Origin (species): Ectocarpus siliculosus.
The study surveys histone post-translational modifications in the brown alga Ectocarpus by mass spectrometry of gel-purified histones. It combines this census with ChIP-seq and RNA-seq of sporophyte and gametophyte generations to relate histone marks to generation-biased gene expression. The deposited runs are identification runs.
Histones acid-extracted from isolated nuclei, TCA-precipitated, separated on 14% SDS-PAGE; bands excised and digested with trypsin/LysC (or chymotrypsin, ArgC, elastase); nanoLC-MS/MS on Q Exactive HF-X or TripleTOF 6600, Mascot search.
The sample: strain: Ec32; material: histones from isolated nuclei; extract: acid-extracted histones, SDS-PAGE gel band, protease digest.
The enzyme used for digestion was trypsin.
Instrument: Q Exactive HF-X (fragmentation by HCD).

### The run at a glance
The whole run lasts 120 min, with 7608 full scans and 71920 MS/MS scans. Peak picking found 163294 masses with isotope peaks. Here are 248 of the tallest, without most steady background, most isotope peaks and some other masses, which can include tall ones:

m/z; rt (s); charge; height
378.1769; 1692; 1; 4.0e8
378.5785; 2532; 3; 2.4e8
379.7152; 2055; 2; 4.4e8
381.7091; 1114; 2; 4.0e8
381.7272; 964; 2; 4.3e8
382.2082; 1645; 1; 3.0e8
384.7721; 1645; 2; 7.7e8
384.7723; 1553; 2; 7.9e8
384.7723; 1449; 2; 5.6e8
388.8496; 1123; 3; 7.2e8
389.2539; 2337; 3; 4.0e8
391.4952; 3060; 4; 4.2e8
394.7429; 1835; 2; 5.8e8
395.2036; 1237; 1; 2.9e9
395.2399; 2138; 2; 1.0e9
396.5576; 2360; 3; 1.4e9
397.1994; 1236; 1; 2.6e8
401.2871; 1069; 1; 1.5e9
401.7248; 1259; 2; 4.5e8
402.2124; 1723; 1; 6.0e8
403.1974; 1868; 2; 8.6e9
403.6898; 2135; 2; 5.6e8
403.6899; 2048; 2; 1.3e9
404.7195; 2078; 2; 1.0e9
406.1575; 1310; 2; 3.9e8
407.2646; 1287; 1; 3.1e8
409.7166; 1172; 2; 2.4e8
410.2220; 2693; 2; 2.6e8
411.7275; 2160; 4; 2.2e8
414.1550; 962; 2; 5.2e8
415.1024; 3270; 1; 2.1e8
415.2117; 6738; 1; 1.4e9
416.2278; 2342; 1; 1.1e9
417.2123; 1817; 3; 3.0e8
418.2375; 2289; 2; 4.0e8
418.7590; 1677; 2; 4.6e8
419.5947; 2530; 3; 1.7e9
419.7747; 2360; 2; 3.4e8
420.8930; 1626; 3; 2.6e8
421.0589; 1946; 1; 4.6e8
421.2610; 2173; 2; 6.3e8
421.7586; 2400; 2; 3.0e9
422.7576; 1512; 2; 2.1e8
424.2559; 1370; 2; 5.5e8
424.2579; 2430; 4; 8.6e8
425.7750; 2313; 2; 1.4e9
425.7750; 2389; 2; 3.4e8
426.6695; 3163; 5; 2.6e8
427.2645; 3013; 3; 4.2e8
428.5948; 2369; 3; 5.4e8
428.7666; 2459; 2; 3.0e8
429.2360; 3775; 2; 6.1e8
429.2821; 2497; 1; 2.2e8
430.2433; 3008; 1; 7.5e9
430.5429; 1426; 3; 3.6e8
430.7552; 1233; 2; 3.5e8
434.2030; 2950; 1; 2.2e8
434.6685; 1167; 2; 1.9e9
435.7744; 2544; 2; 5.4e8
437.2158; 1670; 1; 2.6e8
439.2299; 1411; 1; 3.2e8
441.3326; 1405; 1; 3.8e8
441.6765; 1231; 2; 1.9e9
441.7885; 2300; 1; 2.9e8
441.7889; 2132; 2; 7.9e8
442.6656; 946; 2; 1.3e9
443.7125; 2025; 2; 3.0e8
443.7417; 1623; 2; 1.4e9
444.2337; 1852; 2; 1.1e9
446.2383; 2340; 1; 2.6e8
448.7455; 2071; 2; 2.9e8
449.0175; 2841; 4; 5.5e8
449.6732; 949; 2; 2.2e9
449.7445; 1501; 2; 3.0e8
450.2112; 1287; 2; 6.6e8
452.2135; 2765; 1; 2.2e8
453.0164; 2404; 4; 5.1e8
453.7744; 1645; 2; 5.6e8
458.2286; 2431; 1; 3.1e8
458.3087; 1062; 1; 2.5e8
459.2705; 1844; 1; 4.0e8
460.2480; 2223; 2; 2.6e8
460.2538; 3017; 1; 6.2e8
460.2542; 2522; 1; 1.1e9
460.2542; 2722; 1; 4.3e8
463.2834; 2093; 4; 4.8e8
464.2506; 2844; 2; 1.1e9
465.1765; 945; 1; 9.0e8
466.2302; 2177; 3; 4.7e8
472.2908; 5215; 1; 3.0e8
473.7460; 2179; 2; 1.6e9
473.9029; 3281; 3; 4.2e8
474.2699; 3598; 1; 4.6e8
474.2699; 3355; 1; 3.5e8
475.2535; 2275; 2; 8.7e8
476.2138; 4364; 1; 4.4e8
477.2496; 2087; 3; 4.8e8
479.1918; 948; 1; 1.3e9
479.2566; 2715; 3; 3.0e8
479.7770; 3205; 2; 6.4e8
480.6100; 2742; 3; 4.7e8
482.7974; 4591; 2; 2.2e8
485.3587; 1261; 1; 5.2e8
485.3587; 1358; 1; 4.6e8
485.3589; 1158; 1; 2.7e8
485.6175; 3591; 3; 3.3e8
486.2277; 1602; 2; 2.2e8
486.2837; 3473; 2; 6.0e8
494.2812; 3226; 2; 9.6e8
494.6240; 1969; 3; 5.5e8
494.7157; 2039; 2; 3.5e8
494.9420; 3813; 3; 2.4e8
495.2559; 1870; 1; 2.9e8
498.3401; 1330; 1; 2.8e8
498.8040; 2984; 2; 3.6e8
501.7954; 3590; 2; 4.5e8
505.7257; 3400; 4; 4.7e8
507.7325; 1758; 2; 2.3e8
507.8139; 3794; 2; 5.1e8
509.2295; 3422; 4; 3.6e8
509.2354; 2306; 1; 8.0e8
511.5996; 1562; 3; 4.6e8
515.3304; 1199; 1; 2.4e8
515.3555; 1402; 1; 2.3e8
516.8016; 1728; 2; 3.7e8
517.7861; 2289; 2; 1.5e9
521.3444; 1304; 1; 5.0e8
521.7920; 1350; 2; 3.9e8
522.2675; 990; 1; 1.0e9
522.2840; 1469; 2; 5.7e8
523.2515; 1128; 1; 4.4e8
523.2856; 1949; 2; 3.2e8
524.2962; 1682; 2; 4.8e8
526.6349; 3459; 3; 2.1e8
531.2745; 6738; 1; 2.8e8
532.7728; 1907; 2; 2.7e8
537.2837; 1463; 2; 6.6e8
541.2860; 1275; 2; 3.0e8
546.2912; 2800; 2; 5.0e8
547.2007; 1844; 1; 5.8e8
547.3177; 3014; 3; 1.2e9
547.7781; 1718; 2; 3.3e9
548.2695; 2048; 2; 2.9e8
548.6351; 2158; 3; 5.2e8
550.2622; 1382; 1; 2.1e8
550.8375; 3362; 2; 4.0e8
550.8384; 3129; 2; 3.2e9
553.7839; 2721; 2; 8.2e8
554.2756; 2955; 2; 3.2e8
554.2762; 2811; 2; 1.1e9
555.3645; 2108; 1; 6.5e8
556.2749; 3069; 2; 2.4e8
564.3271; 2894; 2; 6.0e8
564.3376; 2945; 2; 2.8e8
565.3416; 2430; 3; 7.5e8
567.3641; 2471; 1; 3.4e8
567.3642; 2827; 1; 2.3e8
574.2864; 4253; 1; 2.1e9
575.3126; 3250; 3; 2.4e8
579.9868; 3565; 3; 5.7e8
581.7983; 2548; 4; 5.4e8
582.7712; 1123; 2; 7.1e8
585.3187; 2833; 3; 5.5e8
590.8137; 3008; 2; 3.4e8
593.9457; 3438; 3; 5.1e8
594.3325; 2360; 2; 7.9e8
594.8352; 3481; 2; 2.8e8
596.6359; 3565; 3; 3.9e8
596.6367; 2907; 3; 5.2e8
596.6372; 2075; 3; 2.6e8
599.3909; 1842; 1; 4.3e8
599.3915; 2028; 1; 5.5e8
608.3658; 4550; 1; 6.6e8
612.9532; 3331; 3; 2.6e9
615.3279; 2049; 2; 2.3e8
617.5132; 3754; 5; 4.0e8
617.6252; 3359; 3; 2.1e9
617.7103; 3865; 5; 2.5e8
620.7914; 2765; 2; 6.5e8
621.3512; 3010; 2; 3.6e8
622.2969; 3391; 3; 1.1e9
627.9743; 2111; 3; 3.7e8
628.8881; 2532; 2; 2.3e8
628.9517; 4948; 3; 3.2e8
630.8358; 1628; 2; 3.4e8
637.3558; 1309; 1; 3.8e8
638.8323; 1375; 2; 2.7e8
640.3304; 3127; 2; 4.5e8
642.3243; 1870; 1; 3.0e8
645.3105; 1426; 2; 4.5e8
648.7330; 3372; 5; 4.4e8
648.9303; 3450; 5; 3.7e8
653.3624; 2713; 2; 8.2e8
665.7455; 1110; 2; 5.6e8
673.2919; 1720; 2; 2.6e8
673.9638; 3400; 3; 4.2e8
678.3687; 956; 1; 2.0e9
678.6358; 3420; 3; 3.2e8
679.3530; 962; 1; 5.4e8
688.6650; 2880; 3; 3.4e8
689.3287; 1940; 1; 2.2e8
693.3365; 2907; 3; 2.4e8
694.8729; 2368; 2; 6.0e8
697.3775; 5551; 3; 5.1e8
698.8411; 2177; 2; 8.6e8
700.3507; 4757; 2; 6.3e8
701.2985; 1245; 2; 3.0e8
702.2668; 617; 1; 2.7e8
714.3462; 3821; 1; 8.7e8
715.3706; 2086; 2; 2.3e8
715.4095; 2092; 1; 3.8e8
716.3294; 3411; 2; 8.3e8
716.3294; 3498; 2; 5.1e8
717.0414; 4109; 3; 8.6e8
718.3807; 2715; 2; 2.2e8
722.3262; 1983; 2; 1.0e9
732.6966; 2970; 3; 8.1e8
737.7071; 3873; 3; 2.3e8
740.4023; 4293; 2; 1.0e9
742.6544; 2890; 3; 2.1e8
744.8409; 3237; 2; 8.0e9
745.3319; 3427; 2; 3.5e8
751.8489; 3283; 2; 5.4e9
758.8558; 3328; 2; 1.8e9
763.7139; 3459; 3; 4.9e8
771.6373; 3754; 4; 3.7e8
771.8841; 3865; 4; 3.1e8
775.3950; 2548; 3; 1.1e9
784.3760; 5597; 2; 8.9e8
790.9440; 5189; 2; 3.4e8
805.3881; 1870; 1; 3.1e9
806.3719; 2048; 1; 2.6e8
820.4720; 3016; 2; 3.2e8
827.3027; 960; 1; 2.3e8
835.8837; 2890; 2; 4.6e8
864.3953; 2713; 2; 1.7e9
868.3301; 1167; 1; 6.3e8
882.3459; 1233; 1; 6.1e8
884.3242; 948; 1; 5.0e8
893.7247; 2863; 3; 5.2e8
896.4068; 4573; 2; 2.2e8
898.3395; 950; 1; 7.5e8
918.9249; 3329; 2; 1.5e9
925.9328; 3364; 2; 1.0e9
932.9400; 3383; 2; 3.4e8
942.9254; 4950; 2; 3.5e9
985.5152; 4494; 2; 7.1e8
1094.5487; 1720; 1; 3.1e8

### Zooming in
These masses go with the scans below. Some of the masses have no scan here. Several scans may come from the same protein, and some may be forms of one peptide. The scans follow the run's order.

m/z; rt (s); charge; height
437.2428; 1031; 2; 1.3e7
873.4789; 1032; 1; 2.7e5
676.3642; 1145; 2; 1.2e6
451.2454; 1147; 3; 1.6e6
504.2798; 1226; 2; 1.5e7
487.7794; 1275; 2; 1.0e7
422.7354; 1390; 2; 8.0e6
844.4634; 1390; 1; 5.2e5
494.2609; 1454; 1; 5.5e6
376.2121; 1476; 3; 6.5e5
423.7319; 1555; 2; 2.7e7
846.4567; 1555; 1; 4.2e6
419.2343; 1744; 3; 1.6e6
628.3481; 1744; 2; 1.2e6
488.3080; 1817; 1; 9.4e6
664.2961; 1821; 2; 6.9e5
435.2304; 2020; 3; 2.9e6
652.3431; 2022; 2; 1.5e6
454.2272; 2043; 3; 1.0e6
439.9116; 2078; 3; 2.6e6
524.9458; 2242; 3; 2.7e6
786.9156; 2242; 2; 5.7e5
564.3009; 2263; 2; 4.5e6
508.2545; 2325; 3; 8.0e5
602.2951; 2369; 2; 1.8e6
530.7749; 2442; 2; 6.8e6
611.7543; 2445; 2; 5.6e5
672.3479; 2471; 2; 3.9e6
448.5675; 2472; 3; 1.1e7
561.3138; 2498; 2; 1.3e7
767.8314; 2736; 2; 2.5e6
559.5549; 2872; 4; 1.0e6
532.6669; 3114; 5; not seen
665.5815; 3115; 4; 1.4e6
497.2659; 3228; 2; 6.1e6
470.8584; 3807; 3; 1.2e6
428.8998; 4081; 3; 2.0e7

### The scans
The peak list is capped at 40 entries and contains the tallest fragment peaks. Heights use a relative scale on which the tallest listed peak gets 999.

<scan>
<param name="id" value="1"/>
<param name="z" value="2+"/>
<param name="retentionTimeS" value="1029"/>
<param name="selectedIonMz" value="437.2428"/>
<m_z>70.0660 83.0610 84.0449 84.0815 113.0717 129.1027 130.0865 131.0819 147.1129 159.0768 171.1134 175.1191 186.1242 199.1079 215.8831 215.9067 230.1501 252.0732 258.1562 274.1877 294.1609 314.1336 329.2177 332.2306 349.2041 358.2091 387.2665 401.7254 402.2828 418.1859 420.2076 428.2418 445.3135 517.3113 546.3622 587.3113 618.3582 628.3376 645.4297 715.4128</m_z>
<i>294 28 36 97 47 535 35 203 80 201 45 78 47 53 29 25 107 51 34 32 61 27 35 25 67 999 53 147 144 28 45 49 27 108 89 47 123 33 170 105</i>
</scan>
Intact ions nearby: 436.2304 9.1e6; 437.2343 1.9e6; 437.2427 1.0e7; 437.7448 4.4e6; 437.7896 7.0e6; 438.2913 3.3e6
Interpreted peaks:
m/z 147.1129: y1
m/z 402.2828: y3
m/z 517.3113: y4
m/z 618.3582: y5
m/z 715.4128: y6
m/z 358.2091: y6++
m/z 401.7254: y7++
m/z 159.0768: b2
m/z 129.1027: y1-H2O
m/z 130.0865: y1-NH3
m/z 349.2041: y6-H2O++
m/z 131.0819: a2
m/z 428.2418: prec-H2O++
m/z 171.1134: PT-CO internal
m/z 199.1079: PT internal
m/z 314.1336: PTD internal
m/z 70.0660: immonium P
m/z 84.0815: immonium K-NH3
Peptide matches:
1. ASPTDVRK - 95%

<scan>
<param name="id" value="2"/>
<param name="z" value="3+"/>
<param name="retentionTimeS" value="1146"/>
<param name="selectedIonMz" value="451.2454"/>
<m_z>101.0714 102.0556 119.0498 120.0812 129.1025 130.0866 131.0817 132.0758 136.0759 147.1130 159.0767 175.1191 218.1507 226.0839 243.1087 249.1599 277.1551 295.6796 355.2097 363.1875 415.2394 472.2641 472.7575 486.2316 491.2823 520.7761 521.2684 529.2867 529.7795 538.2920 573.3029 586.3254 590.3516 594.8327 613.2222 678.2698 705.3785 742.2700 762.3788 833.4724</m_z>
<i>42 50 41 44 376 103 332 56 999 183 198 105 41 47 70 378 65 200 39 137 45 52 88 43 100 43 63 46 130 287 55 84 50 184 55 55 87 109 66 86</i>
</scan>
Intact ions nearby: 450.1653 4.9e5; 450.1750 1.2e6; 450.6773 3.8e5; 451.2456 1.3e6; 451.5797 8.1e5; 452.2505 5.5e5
Interpreted peaks:
m/z 147.1130: y1
m/z 363.1875: y3
m/z 491.2823: y4
m/z 590.3516: y5
m/z 295.6796: y5++
m/z 705.3785: y6
m/z 833.4724: y7
m/z 538.2920: y9++
m/z 594.8327: y10++
m/z 277.1551: b2
m/z 762.3788: b6
m/z 129.1025: y1-H2O
m/z 130.0866: y1-NH3
m/z 472.2641: y8-H2O++
m/z 472.7575: y8-NH3++
m/z 529.2867: y9-H2O++
m/z 586.3254: y10-NH3++
m/z 249.1599: a2
m/z 243.1087: NQ internal
m/z 486.2316: NQKD internal
m/z 101.0714: immonium Q
m/z 102.0556: immonium E
m/z 136.0759: immonium Y
Peptide matches:
1. YLNQKDVKSEK - 99%

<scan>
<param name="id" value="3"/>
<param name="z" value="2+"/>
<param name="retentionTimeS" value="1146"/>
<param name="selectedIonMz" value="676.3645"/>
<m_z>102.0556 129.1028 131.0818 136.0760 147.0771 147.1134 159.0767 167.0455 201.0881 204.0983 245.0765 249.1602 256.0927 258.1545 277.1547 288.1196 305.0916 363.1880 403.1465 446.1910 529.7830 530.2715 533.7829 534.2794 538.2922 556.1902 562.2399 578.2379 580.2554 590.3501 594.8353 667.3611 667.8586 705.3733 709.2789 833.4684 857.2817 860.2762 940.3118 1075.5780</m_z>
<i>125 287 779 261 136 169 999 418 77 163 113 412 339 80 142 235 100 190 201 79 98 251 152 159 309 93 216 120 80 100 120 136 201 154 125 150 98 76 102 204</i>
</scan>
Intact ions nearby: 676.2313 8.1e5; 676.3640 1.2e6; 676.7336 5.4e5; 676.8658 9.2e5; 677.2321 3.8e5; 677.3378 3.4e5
Same neutral mass as scan 2, in a different charge state and at about the same time. The peaks in common include that scan's b2, y1, y3, y5, y6, y7, y9++ and y10++.
Interpreted peaks:
m/z 147.1134: y1
m/z 363.1880: y3
m/z 590.3501: y5
m/z 705.3733: y6
m/z 833.4684: y7
m/z 1075.5780: y9
m/z 538.2922: y9++
m/z 594.8353: y10++
m/z 277.1547: b2
m/z 129.1028: y1-H2O
m/z 529.7830: b9-H2O++
m/z 530.2715: b9-NH3++
m/z 249.1602: a2
m/z 667.3611: prec-H2O++
m/z 667.8586: prec-NH3++
m/z 102.0556: immonium E
m/z 136.0760: immonium Y
Peptide matches:
1. YLNQKDVKSEK - 99%

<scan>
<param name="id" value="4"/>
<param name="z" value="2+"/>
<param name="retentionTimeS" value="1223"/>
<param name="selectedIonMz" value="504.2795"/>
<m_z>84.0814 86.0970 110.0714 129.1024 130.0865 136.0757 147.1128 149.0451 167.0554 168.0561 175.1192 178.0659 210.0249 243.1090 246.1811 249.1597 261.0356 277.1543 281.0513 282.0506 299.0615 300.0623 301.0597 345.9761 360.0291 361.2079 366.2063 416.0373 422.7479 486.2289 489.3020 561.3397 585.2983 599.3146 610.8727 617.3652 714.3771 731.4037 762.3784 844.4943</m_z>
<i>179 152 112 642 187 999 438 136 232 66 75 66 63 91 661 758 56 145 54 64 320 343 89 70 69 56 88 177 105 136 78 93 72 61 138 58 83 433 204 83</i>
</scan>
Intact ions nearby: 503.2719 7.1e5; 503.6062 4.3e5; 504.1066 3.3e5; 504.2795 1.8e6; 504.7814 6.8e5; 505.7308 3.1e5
Relative to scan 2, this peptide measures about 344.17 Da lighter. Recurring here: that scan's b2, b6 and y1. Moved by the same mass, divided by the ion's charge: scan 2's y5 to 246.1811 (y2 here), y6 to 361.2079 (y3 here), y7 to 489.3020 (y4 here), y9++ to 366.2063 (y6++ here), y10++ to 422.7479 (y7++ here).
Interpreted peaks:
m/z 147.1128: y1
m/z 246.1811: y2
m/z 361.2079: y3
m/z 489.3020: y4
m/z 617.3652: y5
m/z 731.4037: y6
m/z 366.2063: y6++
m/z 844.4943: y7
m/z 422.7479: y7++
m/z 277.1543: b2
m/z 762.3784: b6
m/z 129.1024: y1-H2O
m/z 130.0865: y1-NH3
m/z 714.3771: y6-NH3
m/z 249.1597: a2
m/z 243.1090: NQ internal
m/z 486.2289: NQKD internal
m/z 84.0814: immonium K-NH3
m/z 86.0970: immonium L/I
m/z 136.0757: immonium Y
Peptide matches:
1. YLNQKDVK - 99%

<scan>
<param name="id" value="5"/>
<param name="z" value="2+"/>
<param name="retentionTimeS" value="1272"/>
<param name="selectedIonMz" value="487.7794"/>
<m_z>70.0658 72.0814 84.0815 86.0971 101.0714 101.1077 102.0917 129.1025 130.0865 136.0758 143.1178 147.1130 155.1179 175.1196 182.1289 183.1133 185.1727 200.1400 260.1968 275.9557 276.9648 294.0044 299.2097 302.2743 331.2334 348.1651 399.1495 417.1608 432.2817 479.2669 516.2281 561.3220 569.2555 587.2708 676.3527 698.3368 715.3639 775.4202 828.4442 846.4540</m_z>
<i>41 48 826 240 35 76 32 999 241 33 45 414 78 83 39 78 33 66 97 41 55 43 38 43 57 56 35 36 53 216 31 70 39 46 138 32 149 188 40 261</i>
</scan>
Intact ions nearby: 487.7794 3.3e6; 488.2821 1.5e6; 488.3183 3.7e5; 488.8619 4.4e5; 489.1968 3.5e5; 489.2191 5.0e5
Interpreted peaks:
m/z 147.1130: y1
m/z 260.1968: y2
m/z 331.2334: y3
m/z 432.2817: y4
m/z 561.3220: y5
m/z 676.3527: y6
m/z 775.4202: y7
m/z 846.4540: y8
m/z 200.1400: b2
m/z 299.2097: b3
m/z 715.3639: b7
m/z 828.4442: b8
m/z 129.1025: y1-H2O
m/z 130.0865: y1-NH3
m/z 182.1289: b2-H2O
m/z 183.1133: b2-NH3
m/z 698.3368: b7-NH3
m/z 101.1077: a1
m/z 479.2669: prec-NH3++
m/z 417.1608: DETA internal
m/z 72.0814: immonium V
m/z 84.0815: immonium K-NH3
m/z 86.0971: immonium L/I
Peptide matches:
1. KAVDETAIK - 99%

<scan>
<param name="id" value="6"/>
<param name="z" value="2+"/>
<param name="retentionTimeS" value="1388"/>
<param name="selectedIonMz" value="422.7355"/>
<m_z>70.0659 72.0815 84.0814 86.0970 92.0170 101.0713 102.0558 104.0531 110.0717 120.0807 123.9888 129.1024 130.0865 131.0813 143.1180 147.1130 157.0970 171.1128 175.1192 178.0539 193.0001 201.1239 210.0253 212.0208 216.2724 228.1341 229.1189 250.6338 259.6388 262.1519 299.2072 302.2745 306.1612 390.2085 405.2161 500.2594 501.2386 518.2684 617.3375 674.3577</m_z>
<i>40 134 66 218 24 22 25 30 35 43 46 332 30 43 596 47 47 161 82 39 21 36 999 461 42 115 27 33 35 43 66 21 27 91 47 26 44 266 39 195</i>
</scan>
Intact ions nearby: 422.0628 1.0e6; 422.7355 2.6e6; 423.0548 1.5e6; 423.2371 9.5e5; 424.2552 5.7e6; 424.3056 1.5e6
Interpreted peaks:
m/z 175.1192: y1
m/z 262.1519: y2
m/z 390.2085: y3
m/z 518.2684: y4
m/z 259.6388: y4++
m/z 617.3375: y5
m/z 674.3577: y6
m/z 171.1128: b2
m/z 228.1341: b3
m/z 500.2594: y4-H2O
m/z 501.2386: y4-NH3
m/z 250.6338: y4-H2O++
m/z 143.1180: a2
m/z 129.1024: GV-CO internal
m/z 157.0970: GV internal
m/z 72.0815: immonium V
m/z 86.0970: immonium L/I
m/z 101.0713: immonium Q
Peptide matches:
1. GLGVQQSR - 99%

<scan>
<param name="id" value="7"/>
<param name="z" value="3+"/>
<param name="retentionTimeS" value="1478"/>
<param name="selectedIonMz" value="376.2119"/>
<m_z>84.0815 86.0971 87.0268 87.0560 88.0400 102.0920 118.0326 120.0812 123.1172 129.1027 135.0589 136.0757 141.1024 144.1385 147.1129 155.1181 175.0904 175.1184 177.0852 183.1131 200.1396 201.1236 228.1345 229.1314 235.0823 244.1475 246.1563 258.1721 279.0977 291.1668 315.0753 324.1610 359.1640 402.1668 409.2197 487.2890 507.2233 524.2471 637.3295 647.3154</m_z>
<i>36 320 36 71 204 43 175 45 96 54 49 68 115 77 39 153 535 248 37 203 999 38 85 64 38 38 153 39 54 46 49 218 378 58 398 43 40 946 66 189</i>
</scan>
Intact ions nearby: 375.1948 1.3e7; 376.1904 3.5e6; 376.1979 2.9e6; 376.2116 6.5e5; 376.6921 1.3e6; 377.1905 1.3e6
Interpreted peaks: no ion series assigned
Peptide matches: unidentified

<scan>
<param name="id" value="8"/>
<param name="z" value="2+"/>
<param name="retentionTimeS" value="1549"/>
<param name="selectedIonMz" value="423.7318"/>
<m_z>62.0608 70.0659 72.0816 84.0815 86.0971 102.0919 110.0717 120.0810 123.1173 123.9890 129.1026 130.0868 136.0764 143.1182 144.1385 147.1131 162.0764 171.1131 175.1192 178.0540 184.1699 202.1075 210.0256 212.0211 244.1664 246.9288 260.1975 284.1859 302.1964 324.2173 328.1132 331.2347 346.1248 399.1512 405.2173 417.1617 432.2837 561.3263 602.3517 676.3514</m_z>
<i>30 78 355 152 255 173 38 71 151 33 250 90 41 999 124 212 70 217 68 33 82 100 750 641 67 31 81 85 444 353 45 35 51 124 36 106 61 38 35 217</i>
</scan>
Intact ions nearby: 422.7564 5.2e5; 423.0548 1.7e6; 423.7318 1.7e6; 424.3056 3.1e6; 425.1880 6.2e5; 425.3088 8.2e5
Compared with scan 5, the neutral mass is about 128.10 Da lighter. Shared peaks include that scan's y1, y2, y3, y4, y5 and y6. Shifted by that mass: scan 5's b3 to 171.1131 (b2 here).
Interpreted peaks:
m/z 147.1131: y1
m/z 260.1975: y2
m/z 331.2347: y3
m/z 432.2837: y4
m/z 561.3263: y5
m/z 676.3514: y6
m/z 171.1131: b2
m/z 129.1026: y1-H2O
m/z 130.0868: y1-NH3
m/z 143.1182: a2
m/z 328.1132: DET-H2O internal
m/z 346.1248: DET internal
m/z 417.1617: DETA internal
m/z 72.0816: immonium V
m/z 84.0815: immonium K-NH3
m/z 86.0971: immonium L/I
Peptide matches:
1. AVDETAIK - 99%

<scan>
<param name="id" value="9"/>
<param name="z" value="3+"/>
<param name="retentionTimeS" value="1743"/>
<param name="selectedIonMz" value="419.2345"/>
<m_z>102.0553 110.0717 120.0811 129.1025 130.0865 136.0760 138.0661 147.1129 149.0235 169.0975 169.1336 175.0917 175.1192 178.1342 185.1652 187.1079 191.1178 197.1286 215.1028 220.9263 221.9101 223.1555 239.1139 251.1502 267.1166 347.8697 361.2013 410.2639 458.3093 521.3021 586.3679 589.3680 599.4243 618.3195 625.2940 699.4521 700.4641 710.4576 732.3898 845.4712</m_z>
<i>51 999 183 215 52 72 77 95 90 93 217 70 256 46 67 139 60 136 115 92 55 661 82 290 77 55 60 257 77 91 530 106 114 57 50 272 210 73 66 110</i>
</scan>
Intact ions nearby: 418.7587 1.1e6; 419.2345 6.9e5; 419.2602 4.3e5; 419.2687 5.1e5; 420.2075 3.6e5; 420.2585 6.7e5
Interpreted peaks:
m/z 147.1129: y1
m/z 732.3898: y6
m/z 845.4712: y7
m/z 521.3021: y9++
m/z 347.8697: y9+++
m/z 215.1028: b2
m/z 129.1025: y1-H2O
m/z 130.0865: y1-NH3
m/z 187.1079: a2
m/z 102.0553: immonium E
Peptide matches:
1. VDPVLEQEAKK - 90%

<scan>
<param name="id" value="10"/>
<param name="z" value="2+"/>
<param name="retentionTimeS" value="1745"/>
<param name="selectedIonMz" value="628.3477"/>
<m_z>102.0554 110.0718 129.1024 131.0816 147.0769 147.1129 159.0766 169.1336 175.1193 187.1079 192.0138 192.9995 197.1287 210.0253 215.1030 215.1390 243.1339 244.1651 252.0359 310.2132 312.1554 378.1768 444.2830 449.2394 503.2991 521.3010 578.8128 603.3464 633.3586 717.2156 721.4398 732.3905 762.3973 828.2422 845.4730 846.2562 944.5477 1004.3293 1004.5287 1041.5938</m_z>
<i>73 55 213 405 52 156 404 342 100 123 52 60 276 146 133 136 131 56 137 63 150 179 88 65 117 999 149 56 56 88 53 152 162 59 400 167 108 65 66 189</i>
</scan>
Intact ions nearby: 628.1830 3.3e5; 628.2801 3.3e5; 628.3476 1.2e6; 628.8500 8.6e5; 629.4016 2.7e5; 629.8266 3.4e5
Same neutral mass as scan 9, in a different charge state and at about the same time. Shared peaks include that scan's b2, y1, y6, y7 and y9++.
Interpreted peaks:
m/z 147.1129: y1
m/z 603.3464: y5
m/z 732.3905: y6
m/z 845.4730: y7
m/z 944.5477: y8
m/z 1041.5938: y9
m/z 521.3010: y9++
m/z 578.8128: y10++
m/z 215.1030: b2
m/z 312.1554: b3
m/z 129.1024: y1-H2O
m/z 187.1079: a2
m/z 169.1336: PV-CO internal
m/z 197.1287: PV internal
m/z 215.1390: LE-CO internal
m/z 243.1339: LE internal
m/z 310.2132: PVL internal
m/z 102.0554: immonium E
Peptide matches:
1. VDPVLEQEAKK - 99%

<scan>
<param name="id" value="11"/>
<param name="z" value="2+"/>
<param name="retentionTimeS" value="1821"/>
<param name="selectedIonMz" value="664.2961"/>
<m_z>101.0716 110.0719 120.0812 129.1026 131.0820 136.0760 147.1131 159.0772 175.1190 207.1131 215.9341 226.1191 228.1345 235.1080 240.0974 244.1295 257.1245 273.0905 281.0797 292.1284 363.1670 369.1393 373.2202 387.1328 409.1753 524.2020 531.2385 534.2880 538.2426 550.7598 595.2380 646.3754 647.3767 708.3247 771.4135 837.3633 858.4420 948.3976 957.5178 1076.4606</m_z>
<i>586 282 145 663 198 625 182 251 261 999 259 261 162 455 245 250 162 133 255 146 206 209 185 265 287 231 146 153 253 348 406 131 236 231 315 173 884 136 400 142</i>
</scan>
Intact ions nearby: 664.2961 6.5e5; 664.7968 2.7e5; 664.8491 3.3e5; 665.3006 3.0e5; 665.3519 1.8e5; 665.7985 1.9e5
Interpreted peaks:
m/z 281.0797: y2
m/z 409.1753: y3
m/z 524.2020: y4
m/z 595.2380: y5
m/z 708.3247: y6
m/z 837.3633: y7
m/z 235.1080: b2
m/z 363.1670: b3
m/z 531.2385: y5-CH4SO
m/z 948.3976: y8-NH3
m/z 1076.4606: y9-NH3
m/z 538.2426: y9-H2O++
m/z 207.1131: a2
m/z 101.0716: immonium Q
m/z 136.0760: immonium Y
Peptide matches:
1. AYQQELADKM[Oxidation]D - 99%

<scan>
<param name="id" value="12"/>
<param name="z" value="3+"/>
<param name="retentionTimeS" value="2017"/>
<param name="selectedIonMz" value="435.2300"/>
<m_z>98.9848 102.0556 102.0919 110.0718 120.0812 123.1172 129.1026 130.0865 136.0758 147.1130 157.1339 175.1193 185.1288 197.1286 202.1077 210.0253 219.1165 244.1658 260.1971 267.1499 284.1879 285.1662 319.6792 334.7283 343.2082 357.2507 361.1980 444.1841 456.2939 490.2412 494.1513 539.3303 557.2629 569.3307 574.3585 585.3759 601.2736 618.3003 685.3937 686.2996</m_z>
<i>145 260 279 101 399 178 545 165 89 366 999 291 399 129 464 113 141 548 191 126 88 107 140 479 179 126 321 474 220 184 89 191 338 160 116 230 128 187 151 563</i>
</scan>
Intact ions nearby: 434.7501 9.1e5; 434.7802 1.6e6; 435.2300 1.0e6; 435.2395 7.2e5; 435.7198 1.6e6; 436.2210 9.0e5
Interpreted peaks:
m/z 175.1193: y1
m/z 361.1980: y2
m/z 490.2412: y3
m/z 618.3003: y4
m/z 343.2082: b3
m/z 456.2939: b4
m/z 601.2736: y4-NH3
m/z 539.3303: b5-H2O
m/z 102.0556: immonium E
Peptide matches:
1. SRVLTEQEWR - 99%

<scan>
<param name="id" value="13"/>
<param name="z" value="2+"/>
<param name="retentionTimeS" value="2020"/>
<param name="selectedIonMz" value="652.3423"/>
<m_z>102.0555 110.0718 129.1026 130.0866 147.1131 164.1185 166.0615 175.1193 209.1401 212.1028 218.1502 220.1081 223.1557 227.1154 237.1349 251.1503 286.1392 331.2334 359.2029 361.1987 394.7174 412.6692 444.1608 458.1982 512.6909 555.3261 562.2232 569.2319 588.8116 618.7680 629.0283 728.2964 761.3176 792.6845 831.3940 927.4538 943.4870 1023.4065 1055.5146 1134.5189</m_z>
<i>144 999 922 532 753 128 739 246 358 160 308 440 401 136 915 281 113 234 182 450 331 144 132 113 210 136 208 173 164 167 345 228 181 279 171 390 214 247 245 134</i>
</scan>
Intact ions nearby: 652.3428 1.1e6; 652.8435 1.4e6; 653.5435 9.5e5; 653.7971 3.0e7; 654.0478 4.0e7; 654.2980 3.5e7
Interpreted peaks:
m/z 175.1193: y1
m/z 361.1987: y2
m/z 943.4870: b8
m/z 227.1154: b2-NH3
m/z 102.0555: immonium E
Peptide matches:
1. SRVLTEQEWR - 60%

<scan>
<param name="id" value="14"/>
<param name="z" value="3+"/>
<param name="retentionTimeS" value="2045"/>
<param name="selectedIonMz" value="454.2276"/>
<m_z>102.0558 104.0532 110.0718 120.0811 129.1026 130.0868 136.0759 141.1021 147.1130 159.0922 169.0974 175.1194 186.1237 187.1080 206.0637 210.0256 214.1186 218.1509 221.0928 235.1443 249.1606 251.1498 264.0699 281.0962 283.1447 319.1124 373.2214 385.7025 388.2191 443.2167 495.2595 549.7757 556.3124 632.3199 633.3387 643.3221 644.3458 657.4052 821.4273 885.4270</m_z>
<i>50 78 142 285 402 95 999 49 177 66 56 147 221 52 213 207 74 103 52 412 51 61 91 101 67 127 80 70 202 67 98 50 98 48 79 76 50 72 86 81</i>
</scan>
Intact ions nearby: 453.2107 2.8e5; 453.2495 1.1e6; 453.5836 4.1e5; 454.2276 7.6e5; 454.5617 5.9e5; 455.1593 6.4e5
Interpreted peaks:
m/z 175.1194: y1
m/z 373.2214: y3
m/z 633.3387: y5
m/z 385.7025: y6++
m/z 885.4270: y7
m/z 443.2167: y7++
m/z 549.7757: y9++
m/z 821.4273: y7-CH4SO
m/z 235.1443: a2
m/z 104.0532: immonium M
m/z 110.0718: immonium H
m/z 136.0759: immonium Y
Peptide matches:
1. YVNVN[Deamidated]HIM[Oxidation]PTR - 85%

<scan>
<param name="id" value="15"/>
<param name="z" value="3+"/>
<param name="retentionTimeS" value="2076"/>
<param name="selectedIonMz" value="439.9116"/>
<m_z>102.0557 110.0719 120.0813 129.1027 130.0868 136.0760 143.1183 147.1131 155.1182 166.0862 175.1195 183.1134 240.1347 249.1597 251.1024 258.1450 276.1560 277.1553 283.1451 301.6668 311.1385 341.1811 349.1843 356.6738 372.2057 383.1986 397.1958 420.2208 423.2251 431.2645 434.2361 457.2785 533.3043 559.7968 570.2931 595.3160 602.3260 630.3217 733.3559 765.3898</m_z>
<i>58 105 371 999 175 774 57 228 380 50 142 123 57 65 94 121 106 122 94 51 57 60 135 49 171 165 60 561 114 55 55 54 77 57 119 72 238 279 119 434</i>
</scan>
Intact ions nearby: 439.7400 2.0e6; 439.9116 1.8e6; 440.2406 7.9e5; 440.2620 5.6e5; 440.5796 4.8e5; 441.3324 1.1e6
Interpreted peaks:
m/z 147.1131: y1
m/z 276.1560: y2
m/z 423.2251: y3
m/z 570.2931: y4
m/z 733.3559: y5
m/z 559.7968: y9++
m/z 595.3160: y10++
m/z 457.2785: b5
m/z 129.1027: y1-H2O
m/z 130.0868: y1-NH3
m/z 258.1450: y2-H2O
m/z 183.1134: b2-NH3
m/z 341.1811: b4-NH3
m/z 434.2361: prec-NH3+++
m/z 102.0557: immonium E
m/z 120.0813: immonium F
m/z 136.0760: immonium Y
Peptide matches:
1. KATGVKYFFEK - 99%

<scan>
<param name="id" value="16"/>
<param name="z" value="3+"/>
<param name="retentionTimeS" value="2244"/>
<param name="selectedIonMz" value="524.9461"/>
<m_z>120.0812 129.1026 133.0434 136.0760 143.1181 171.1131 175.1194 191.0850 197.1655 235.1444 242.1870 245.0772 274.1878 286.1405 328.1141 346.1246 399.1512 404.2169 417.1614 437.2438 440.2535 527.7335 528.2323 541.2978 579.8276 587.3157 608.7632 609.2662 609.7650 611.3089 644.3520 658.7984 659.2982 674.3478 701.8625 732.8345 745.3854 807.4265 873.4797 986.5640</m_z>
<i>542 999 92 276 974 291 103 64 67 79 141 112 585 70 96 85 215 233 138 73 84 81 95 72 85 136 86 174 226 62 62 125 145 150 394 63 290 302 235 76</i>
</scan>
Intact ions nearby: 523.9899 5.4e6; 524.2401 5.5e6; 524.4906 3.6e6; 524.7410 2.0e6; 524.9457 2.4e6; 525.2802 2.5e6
Against scan 8, the neutral mass is about 726.37 Da heavier. Shared peaks include scan 8's b2. Shifted by that mass: that scan's y1 to 873.4797 (y8 here), y2 to 986.5640 (y9 here).
Interpreted peaks:
m/z 175.1194: y1
m/z 274.1878: y2
m/z 587.3157: y5
m/z 674.3478: y6
m/z 745.3854: y7
m/z 873.4797: y8
m/z 437.2438: y8++
m/z 986.5640: y9
m/z 579.8276: y11++
m/z 644.3520: y12++
m/z 701.8625: y13++
m/z 171.1131: b2
m/z 286.1405: b3
m/z 143.1181: a2
m/z 242.1870: IK internal
m/z 245.0772: DE internal
m/z 328.1141: DET-H2O internal
m/z 346.1246: DET internal
m/z 417.1614: DETA internal
Peptide matches:
1. AVDETAIKASPTDVR - 99%

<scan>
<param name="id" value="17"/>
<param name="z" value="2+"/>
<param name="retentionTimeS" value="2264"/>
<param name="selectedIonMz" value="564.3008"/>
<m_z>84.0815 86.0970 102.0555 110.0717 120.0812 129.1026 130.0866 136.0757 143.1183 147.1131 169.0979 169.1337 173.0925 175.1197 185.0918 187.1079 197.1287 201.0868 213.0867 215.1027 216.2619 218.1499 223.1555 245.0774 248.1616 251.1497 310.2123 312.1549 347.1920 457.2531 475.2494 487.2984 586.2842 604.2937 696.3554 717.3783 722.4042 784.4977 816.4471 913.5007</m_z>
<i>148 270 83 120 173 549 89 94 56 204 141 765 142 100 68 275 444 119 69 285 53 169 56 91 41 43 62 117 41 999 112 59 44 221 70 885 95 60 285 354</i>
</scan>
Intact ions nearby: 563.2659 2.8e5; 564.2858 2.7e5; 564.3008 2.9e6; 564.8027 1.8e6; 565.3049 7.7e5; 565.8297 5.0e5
Relative to scan 10, the neutral mass is about 128.09 Da lighter. Recurring here: scan 10's b2, b3 and y1. Moved by the same mass: that scan's y5 to 475.2494 (y4 here), y6 to 604.2937 (y5 here), y7 to 717.3783 (y6 here), y8 to 816.4471 (y7 here), y9 to 913.5007 (y8 here).
Interpreted peaks:
m/z 147.1131: y1
m/z 218.1499: y2
m/z 347.1920: y3
m/z 475.2494: y4
m/z 604.2937: y5
m/z 717.3783: y6
m/z 816.4471: y7
m/z 913.5007: y8
m/z 457.2531: y8++
m/z 215.1027: b2
m/z 312.1549: b3
m/z 129.1026: y1-H2O
m/z 130.0866: y1-NH3
m/z 586.2842: y5-H2O
m/z 187.1079: a2
m/z 169.1337: PV-CO internal
m/z 173.0925: EA-CO internal
m/z 185.0918: DP-CO internal
m/z 197.1287: PV internal
m/z 201.0868: EA internal
m/z 213.0867: DP internal
m/z 310.2123: PVL internal
m/z 696.3554: PVLEQE internal
m/z 84.0815: immonium K-NH3
m/z 86.0970: immonium L/I
m/z 102.0555: immonium E
Peptide matches:
1. VDPVLEQEAK - 99%

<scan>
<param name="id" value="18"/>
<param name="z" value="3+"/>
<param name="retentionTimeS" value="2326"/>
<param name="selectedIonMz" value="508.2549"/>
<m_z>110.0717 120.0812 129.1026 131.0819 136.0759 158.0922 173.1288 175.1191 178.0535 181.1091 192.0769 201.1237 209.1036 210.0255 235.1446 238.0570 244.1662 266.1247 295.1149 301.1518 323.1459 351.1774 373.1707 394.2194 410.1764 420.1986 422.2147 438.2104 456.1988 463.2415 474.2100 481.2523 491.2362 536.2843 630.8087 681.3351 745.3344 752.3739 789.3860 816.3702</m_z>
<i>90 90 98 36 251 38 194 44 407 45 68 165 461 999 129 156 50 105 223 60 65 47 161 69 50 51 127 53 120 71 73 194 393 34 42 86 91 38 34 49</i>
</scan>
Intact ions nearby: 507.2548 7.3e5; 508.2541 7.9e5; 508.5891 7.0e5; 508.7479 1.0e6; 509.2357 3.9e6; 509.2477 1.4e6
Interpreted peaks:
m/z 536.2843: y4
m/z 630.8087: y10++
m/z 235.1446: a2
m/z 110.0717: immonium H
m/z 136.0759: immonium Y
Peptide matches:
1. YVNVNHIM[Oxidation]PTRY - 35%
2. AHGSGPTGRC[Carbamidomethyl]RNPR - 20%

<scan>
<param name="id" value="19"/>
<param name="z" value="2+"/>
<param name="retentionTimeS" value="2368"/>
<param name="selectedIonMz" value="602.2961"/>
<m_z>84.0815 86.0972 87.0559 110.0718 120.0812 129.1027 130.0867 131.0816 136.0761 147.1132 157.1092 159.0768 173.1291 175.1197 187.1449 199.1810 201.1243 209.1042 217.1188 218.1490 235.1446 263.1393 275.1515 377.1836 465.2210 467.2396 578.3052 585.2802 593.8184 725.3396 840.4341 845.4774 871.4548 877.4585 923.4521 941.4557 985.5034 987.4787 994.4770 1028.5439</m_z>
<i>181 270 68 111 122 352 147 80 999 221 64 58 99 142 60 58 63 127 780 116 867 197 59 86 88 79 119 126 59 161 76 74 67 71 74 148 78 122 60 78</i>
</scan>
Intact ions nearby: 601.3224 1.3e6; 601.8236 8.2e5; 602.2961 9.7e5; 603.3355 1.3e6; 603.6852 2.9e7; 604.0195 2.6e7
Interpreted peaks:
m/z 217.1188: y2
m/z 941.4557: y8
m/z 263.1393: b2
m/z 377.1836: b3
m/z 840.4341: b7
m/z 987.4787: b8
m/z 877.4585: y8-CH4SO
m/z 923.4521: y8-H2O
m/z 235.1446: a2
m/z 465.2210: NVNH internal
m/z 86.0972: immonium L/I
m/z 87.0559: immonium N
m/z 110.0718: immonium H
m/z 136.0761: immonium Y
Peptide matches:
1. YVNVNHIM[Oxidation]PT - 35%

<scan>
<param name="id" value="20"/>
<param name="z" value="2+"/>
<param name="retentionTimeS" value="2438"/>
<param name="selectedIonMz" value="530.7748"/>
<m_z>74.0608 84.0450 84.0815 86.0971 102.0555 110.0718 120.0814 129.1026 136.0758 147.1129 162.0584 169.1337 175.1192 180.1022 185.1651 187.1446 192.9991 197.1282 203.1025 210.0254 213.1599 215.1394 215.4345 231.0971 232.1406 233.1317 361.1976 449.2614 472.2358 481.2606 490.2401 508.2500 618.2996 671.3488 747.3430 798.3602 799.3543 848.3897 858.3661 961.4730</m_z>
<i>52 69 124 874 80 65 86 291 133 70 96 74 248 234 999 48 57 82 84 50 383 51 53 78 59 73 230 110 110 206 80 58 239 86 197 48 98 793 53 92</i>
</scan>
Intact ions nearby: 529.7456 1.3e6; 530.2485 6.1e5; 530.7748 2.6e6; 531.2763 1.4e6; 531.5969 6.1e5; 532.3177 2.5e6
Compared with scan 12, the neutral mass is about 243.13 Da lighter. Recurring here: scan 12's y1, y2, y3 and y4. Shifted by that mass: scan 12's b4 to 213.1599 (b2 here).
Interpreted peaks:
m/z 175.1192: y1
m/z 361.1976: y2
m/z 490.2401: y3
m/z 618.2996: y4
m/z 747.3430: y5
m/z 848.3897: y6
m/z 961.4730: y7
m/z 213.1599: b2
m/z 185.1651: a2
m/z 187.1446: LT-CO internal
m/z 197.1282: LT-H2O internal
m/z 203.1025: TE-CO internal
m/z 215.1394: LT internal
m/z 231.0971: TE internal
m/z 74.0608: immonium T
m/z 84.0450: immonium E-H2O
m/z 86.0971: immonium L/I
m/z 102.0555: immonium E
Peptide matches:
1. VLTEQEWR - 99%

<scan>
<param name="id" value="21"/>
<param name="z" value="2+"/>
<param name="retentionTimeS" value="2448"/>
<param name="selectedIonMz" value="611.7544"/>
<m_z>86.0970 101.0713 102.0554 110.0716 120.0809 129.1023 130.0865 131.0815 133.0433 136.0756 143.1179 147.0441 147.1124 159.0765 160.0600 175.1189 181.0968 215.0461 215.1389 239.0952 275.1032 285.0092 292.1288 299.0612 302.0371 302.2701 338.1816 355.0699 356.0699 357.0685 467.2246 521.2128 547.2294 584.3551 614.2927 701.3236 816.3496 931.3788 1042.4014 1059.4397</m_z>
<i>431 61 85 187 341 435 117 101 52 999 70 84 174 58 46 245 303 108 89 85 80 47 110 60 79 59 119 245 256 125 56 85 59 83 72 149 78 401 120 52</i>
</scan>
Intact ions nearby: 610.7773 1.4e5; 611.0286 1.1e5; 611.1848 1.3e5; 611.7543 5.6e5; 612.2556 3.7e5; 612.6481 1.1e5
Interpreted peaks:
m/z 175.1189: y1
m/z 338.1816: y2
m/z 467.2246: y3
m/z 614.2927: y4
m/z 701.3236: y5
m/z 816.3496: y6
m/z 931.3788: y7
m/z 1059.4397: y8
m/z 292.1288: b2
m/z 1042.4014: y8-NH3
m/z 521.2128: y8-H2O++
m/z 275.1032: b2-NH3
m/z 101.0713: immonium Q
m/z 102.0554: immonium E
m/z 120.0809: immonium F
m/z 136.0756: immonium Y
Peptide matches:
1. YQDDSFEYR - 99%

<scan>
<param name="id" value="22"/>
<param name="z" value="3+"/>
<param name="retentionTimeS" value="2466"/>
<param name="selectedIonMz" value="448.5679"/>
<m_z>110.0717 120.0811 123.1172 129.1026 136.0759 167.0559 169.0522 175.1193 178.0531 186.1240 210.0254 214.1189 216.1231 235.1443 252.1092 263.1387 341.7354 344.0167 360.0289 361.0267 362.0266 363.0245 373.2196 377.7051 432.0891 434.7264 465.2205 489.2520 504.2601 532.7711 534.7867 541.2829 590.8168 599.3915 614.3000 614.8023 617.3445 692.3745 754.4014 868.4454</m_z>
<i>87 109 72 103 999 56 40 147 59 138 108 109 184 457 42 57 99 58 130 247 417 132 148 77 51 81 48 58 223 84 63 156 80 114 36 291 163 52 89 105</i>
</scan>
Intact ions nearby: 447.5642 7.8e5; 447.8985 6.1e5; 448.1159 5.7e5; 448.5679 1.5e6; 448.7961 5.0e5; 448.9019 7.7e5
Against scan 14, the neutral mass is about 16.98 Da lighter. Recurring here: that scan's y1 and y3. Moved by the same mass, divided by the ion's charge: that scan's y7 to 868.4454, y7++ to 434.7264, y9++ to 541.2829.
Interpreted peaks:
m/z 175.1193: y1
m/z 373.2196: y3
m/z 504.2601: y4
m/z 617.3445: y5
m/z 754.4014: y6
m/z 377.7051: y6++
m/z 868.4454: y7
m/z 434.7264: y7++
m/z 541.2829: y9++
m/z 590.8168: y10++
m/z 263.1387: b2
m/z 532.7711: y9-NH3++
m/z 235.1443: a2
m/z 186.1240: VN-CO internal
m/z 214.1189: VN internal
m/z 252.1092: NH internal
m/z 465.2205: NVNH internal
m/z 110.0717: immonium H
m/z 136.0759: immonium Y
Peptide matches:
1. YVNVNHIMPTR - 99%

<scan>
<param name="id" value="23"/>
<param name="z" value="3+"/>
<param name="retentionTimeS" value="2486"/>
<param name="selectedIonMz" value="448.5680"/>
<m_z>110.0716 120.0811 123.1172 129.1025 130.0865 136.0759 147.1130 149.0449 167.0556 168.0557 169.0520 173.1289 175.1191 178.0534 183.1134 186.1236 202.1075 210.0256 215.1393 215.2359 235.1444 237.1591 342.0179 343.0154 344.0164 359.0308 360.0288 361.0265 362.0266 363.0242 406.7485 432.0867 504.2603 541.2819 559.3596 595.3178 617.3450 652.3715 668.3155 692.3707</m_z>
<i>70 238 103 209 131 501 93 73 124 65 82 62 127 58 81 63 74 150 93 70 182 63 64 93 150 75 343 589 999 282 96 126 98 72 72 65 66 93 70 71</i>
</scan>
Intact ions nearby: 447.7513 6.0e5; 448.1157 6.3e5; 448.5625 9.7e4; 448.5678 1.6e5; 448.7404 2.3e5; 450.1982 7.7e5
Same precursor as scan 22 and at about the same time. The peaks in common include that scan's y1, y4, y5 and y9++.
Interpreted peaks:
m/z 175.1191: y1
m/z 504.2603: y4
m/z 617.3450: y5
m/z 541.2819: y9++
m/z 235.1444: a2
m/z 110.0716: immonium H
m/z 136.0759: immonium Y
Peptide matches:
1. YVNVNHIMPTR - 90%

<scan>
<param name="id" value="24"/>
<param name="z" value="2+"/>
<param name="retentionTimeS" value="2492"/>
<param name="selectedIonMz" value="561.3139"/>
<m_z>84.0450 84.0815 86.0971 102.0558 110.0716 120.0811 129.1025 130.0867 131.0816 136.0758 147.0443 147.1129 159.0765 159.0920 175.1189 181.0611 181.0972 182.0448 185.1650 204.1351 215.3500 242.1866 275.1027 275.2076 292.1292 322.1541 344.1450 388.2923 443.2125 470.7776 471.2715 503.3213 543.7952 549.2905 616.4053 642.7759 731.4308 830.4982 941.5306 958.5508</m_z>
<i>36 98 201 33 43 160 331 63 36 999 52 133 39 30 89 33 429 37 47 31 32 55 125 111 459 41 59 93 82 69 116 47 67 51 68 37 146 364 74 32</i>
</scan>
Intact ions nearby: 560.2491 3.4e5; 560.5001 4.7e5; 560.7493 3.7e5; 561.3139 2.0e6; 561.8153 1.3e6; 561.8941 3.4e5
Interpreted peaks:
m/z 147.1129: y1
m/z 275.2076: y2
m/z 388.2923: y3
m/z 503.3213: y4
m/z 616.4053: y5
m/z 731.4308: y6
m/z 830.4982: y7
m/z 958.5508: y8
m/z 292.1292: b2
m/z 129.1025: y1-H2O
m/z 130.0867: y1-NH3
m/z 941.5306: y8-NH3
m/z 470.7776: y8-H2O++
m/z 471.2715: y8-NH3++
m/z 275.1027: b2-NH3
m/z 242.1866: LK internal
m/z 344.1450: DID internal
m/z 443.2125: VDID internal
m/z 84.0450: immonium Q-NH3
m/z 84.0815: immonium K-NH3
m/z 86.0971: immonium L/I
m/z 136.0758: immonium Y
Peptide matches:
1. YQVDIDLKK - 99%

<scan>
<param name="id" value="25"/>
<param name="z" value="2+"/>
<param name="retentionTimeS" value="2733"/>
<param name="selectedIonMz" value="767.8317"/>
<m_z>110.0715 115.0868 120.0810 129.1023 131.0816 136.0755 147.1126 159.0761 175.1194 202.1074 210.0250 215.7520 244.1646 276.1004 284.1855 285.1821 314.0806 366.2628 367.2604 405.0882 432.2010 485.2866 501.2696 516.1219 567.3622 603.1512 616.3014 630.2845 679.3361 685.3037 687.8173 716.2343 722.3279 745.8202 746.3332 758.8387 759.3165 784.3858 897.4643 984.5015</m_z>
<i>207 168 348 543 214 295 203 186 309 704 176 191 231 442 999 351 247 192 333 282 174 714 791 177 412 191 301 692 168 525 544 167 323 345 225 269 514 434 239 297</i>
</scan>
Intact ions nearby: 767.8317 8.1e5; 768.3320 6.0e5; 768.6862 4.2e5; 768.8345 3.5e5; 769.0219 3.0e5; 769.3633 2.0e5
Interpreted peaks: no ion series assigned
Peptide matches: unassigned

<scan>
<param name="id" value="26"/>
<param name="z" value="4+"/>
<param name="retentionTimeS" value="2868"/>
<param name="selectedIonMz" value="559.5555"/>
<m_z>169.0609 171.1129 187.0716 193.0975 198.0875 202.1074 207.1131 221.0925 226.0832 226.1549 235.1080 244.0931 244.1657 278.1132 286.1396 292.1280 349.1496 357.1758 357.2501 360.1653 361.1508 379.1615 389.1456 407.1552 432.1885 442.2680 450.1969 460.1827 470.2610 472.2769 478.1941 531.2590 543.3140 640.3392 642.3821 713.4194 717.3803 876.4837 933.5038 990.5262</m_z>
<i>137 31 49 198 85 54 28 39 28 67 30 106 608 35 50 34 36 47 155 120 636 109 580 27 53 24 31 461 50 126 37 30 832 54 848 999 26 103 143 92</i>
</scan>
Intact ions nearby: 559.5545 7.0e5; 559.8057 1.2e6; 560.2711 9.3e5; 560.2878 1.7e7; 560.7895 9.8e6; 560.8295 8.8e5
Interpreted peaks:
m/z 717.3803: y6
m/z 640.3392: b6
Peptide matches:
1. RPLGTDPVSGKVDPVLEQEAK - 50%
Probably mixed in: EGGYAVADLPK, charge 2, m/z 560.29; its peaks: b2 187.0716, b3 244.0931, y2 244.1657, y3 357.2501, b4 407.1552, y4 472.2769, b5 478.1941, y5 543.3140, y6 642.3821, y7 713.4194, y8 876.4837, y9 933.5038, y10 990.5262

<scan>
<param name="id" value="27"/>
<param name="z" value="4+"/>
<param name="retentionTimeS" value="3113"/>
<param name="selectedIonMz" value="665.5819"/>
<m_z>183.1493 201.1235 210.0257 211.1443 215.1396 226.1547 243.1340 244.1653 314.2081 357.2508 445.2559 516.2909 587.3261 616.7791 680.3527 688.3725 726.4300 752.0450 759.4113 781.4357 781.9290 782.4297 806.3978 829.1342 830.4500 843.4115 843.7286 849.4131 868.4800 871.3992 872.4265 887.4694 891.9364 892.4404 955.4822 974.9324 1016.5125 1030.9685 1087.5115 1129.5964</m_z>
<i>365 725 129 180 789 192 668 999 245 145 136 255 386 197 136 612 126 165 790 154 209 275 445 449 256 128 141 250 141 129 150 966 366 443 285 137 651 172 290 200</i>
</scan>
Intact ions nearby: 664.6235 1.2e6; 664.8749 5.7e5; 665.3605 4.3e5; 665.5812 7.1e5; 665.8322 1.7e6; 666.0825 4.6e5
Interpreted peaks:
m/z 244.1653: y2
m/z 357.2508: y3
m/z 955.4822: y15++
m/z 752.0450: y18+++
m/z 806.3978: y19+++
m/z 849.4131: y20+++
m/z 243.1340: b2
m/z 226.1547: y2-H2O
m/z 215.1396: a2
Peptide matches:
1. IEYSEKYQDDSFEYRHVILPK - 90%
Probably mixed in: SLLEGAATAAAQAR, charge 2, m/z 665.36; its peaks: b2 201.1235, b3 314.2081, y4 445.2559, y5 516.2909, y6 587.3261, y7 688.3725, y8 759.4113, y9 830.4500, y10 887.4694, y11 1016.5125, y12 1129.5964

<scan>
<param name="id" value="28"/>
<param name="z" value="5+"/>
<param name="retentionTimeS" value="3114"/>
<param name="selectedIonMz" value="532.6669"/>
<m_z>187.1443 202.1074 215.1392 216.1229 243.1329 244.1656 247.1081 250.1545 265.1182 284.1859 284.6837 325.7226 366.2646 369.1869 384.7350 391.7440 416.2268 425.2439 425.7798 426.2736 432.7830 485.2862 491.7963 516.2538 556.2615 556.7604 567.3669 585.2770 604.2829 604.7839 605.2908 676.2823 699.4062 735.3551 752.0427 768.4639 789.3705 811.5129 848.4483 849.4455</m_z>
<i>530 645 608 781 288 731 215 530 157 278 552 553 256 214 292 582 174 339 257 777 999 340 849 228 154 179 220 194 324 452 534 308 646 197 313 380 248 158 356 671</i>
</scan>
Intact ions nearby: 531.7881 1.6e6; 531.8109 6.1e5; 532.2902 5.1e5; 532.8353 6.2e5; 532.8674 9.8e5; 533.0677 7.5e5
Same neutral mass as scan 27, in a different charge state and at about the same time. Recurring here: scan 27's b2, y2 and y18+++.
Interpreted peaks:
m/z 244.1656: y2
m/z 752.0427: y18+++
m/z 243.1329: b2
m/z 215.1392: a2
Peptide matches:
1. IEYSEKYQDDSFEYRHVILPK - 60%

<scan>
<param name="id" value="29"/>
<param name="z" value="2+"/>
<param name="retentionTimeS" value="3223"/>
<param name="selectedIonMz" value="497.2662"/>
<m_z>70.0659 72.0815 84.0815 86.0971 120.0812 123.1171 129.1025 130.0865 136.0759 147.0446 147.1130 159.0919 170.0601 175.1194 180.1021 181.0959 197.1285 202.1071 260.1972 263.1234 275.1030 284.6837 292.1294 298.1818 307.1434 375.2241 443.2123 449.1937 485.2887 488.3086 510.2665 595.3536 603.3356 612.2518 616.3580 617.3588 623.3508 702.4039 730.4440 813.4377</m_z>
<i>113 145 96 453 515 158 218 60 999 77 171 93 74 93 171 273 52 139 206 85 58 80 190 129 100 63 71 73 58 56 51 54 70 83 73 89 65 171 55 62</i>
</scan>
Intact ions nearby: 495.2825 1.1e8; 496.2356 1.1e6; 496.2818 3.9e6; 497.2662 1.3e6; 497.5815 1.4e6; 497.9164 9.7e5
Relative to scan 24, the neutral mass is about 128.10 Da lighter. Recurring here: scan 24's b2 and y1. Moved by the same mass: scan 24's y3 to 260.1972 (y2 here), y4 to 375.2241 (y3 here), y5 to 488.3086 (y4 here), y6 to 603.3356 (y5 here), y7 to 702.4039 (y6 here).
Interpreted peaks:
m/z 147.1130: y1
m/z 260.1972: y2
m/z 375.2241: y3
m/z 488.3086: y4
m/z 603.3356: y5
m/z 702.4039: y6
m/z 292.1294: b2
m/z 129.1025: y1-H2O
m/z 130.0865: y1-NH3
m/z 813.4377: y7-NH3
m/z 275.1030: b2-NH3
m/z 443.2123: VDID internal
m/z 72.0815: immonium V
m/z 84.0815: immonium K-NH3
m/z 86.0971: immonium L/I
m/z 136.0759: immonium Y
Peptide matches:
1. YQVDIDLK - 99%

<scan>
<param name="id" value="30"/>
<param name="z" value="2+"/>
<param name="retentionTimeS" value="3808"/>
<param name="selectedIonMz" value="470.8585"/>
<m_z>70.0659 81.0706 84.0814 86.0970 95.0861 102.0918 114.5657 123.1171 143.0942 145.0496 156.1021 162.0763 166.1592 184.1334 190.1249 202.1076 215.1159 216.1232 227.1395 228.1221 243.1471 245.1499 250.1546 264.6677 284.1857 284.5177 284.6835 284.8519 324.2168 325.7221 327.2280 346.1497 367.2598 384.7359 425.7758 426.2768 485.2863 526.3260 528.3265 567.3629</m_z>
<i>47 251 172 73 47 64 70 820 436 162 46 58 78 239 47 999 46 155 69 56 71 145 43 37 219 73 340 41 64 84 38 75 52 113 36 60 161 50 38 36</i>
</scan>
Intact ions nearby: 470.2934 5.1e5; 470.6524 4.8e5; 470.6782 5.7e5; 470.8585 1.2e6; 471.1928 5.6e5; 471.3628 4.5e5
Interpreted peaks: no ion series assigned
Peptide matches: unidentified

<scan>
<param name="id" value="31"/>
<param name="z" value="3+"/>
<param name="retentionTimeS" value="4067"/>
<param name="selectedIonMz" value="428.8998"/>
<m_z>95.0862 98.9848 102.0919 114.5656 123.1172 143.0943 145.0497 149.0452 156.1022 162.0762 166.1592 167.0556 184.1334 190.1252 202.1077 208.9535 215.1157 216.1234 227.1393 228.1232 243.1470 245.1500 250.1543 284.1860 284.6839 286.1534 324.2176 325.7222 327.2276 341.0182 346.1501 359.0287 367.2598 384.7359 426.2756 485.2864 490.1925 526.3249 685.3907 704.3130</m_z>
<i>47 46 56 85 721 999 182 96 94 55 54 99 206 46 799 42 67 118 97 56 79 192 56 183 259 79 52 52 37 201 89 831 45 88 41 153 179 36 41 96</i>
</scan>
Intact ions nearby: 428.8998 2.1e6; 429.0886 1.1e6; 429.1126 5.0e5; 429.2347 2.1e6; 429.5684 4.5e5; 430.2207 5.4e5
Interpreted peaks: no ion series assigned
Peptide matches: not identified

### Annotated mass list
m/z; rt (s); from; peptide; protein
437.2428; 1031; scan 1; ASPTDVRK; 60S ribosomal protein L27 (D7FLL5)
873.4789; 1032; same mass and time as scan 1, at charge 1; ASPTDVRK; 60S ribosomal protein L27 (D7FLL5)
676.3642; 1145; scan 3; YLNQKDVKSEK; 60S ribosomal protein L27 (D7FLL5)
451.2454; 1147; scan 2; YLNQKDVKSEK; 60S ribosomal protein L27 (D7FLL5)
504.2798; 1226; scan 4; YLNQKDVK; 60S ribosomal protein L27 (D7FLL5)
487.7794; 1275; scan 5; KAVDETAIK; 60S ribosomal protein L27 (D7FLL5)
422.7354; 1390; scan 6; GLGVQQSR; Cyclin-dependent kinases regulatory subunit (D7G7T5)
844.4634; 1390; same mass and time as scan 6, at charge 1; GLGVQQSR; Cyclin-dependent kinases regulatory subunit (D7G7T5)
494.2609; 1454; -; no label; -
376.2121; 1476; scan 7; no label; -
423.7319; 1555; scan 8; AVDETAIK; 60S ribosomal protein L27 (D7FLL5)
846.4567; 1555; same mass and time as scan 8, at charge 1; AVDETAIK; 60S ribosomal protein L27 (D7FLL5)
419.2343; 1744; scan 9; VDPVLEQEAKK; Cyclin-dependent kinases regulatory subunit (D7G7T5)
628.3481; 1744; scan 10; VDPVLEQEAKK; Cyclin-dependent kinases regulatory subunit (D7G7T5)
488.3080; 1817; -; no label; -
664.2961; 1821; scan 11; AYQQELADKM[Oxidation]D; Cyclin-dependent kinases regulatory subunit (D7G7T5)
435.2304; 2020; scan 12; SRVLTEQEWR; Cyclin-dependent kinases regulatory subunit (D7G7T5)
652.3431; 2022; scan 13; SRVLTEQEWR (uncertain); Cyclin-dependent kinases regulatory subunit (D7G7T5), if the peptide is right
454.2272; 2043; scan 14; YVNVN[Deamidated]HIM[Oxidation]PTR; 60S ribosomal protein L27 (D7FLL5)
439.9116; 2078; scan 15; KATGVKYFFEK; 60S ribosomal protein L27 (D7FLL5)
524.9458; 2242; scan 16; AVDETAIKASPTDVR; 60S ribosomal protein L27 (D7FLL5)
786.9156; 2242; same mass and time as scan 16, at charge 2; AVDETAIKASPTDVR; 60S ribosomal protein L27 (D7FLL5)
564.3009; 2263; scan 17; VDPVLEQEAK; Cyclin-dependent kinases regulatory subunit (D7G7T5)
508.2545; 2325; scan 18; YVNVNHIM[Oxidation]PTRY (only a guess); 60S ribosomal protein L27 (D7FLL5), if the peptide is right
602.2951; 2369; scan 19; YVNVNHIM[Oxidation]PT (only a guess); 60S ribosomal protein L27 (D7FLL5), if the peptide is right
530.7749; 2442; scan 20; VLTEQEWR; Cyclin-dependent kinases regulatory subunit (D7G7T5)
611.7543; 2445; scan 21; YQDDSFEYR; Cyclin-dependent kinases regulatory subunit (D7G7T5)
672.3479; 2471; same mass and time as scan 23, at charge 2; YVNVNHIMPTR; 60S ribosomal protein L27 (D7FLL5)
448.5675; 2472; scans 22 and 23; YVNVNHIMPTR; 60S ribosomal protein L27 (D7FLL5)
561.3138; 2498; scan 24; YQVDIDLKK; 60S ribosomal protein L27 (D7FLL5)
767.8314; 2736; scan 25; no label; -
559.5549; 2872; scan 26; RPLGTDPVSGKVDPVLEQEAK (uncertain); Cyclin-dependent kinases regulatory subunit (D7G7T5), if the peptide is right
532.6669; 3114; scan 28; IEYSEKYQDDSFEYRHVILPK (uncertain); Cyclin-dependent kinases regulatory subunit (D7G7T5), if the peptide is right
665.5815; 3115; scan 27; IEYSEKYQDDSFEYRHVILPK; Cyclin-dependent kinases regulatory subunit (D7G7T5)
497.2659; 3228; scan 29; YQVDIDLK; 60S ribosomal protein L27 (D7FLL5)
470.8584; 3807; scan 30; no label; -
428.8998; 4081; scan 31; no label; -

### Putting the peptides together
- Scans 1, 2, 3, 4, 5, 8, 14, 15, 16, 22, 23, 24 and 29: 10 peptides of 60S ribosomal protein L27 (Esi_0016_0132, D7FLL5). These scans cover residues 93-128 and 138-159 of its 162 residues. Scans 18 and 19 may belong here too.
- Scans 6, 9, 10, 11, 12, 17, 20, 21 and 27: 8 peptides of Cyclin-dependent kinases regulatory subunit (Esi_0085_0076, D7G7T5). These scans cover residues 5-25, 34-51 and 81-102 of its 112 residues. Scans 13, 26 and 28 may belong here too.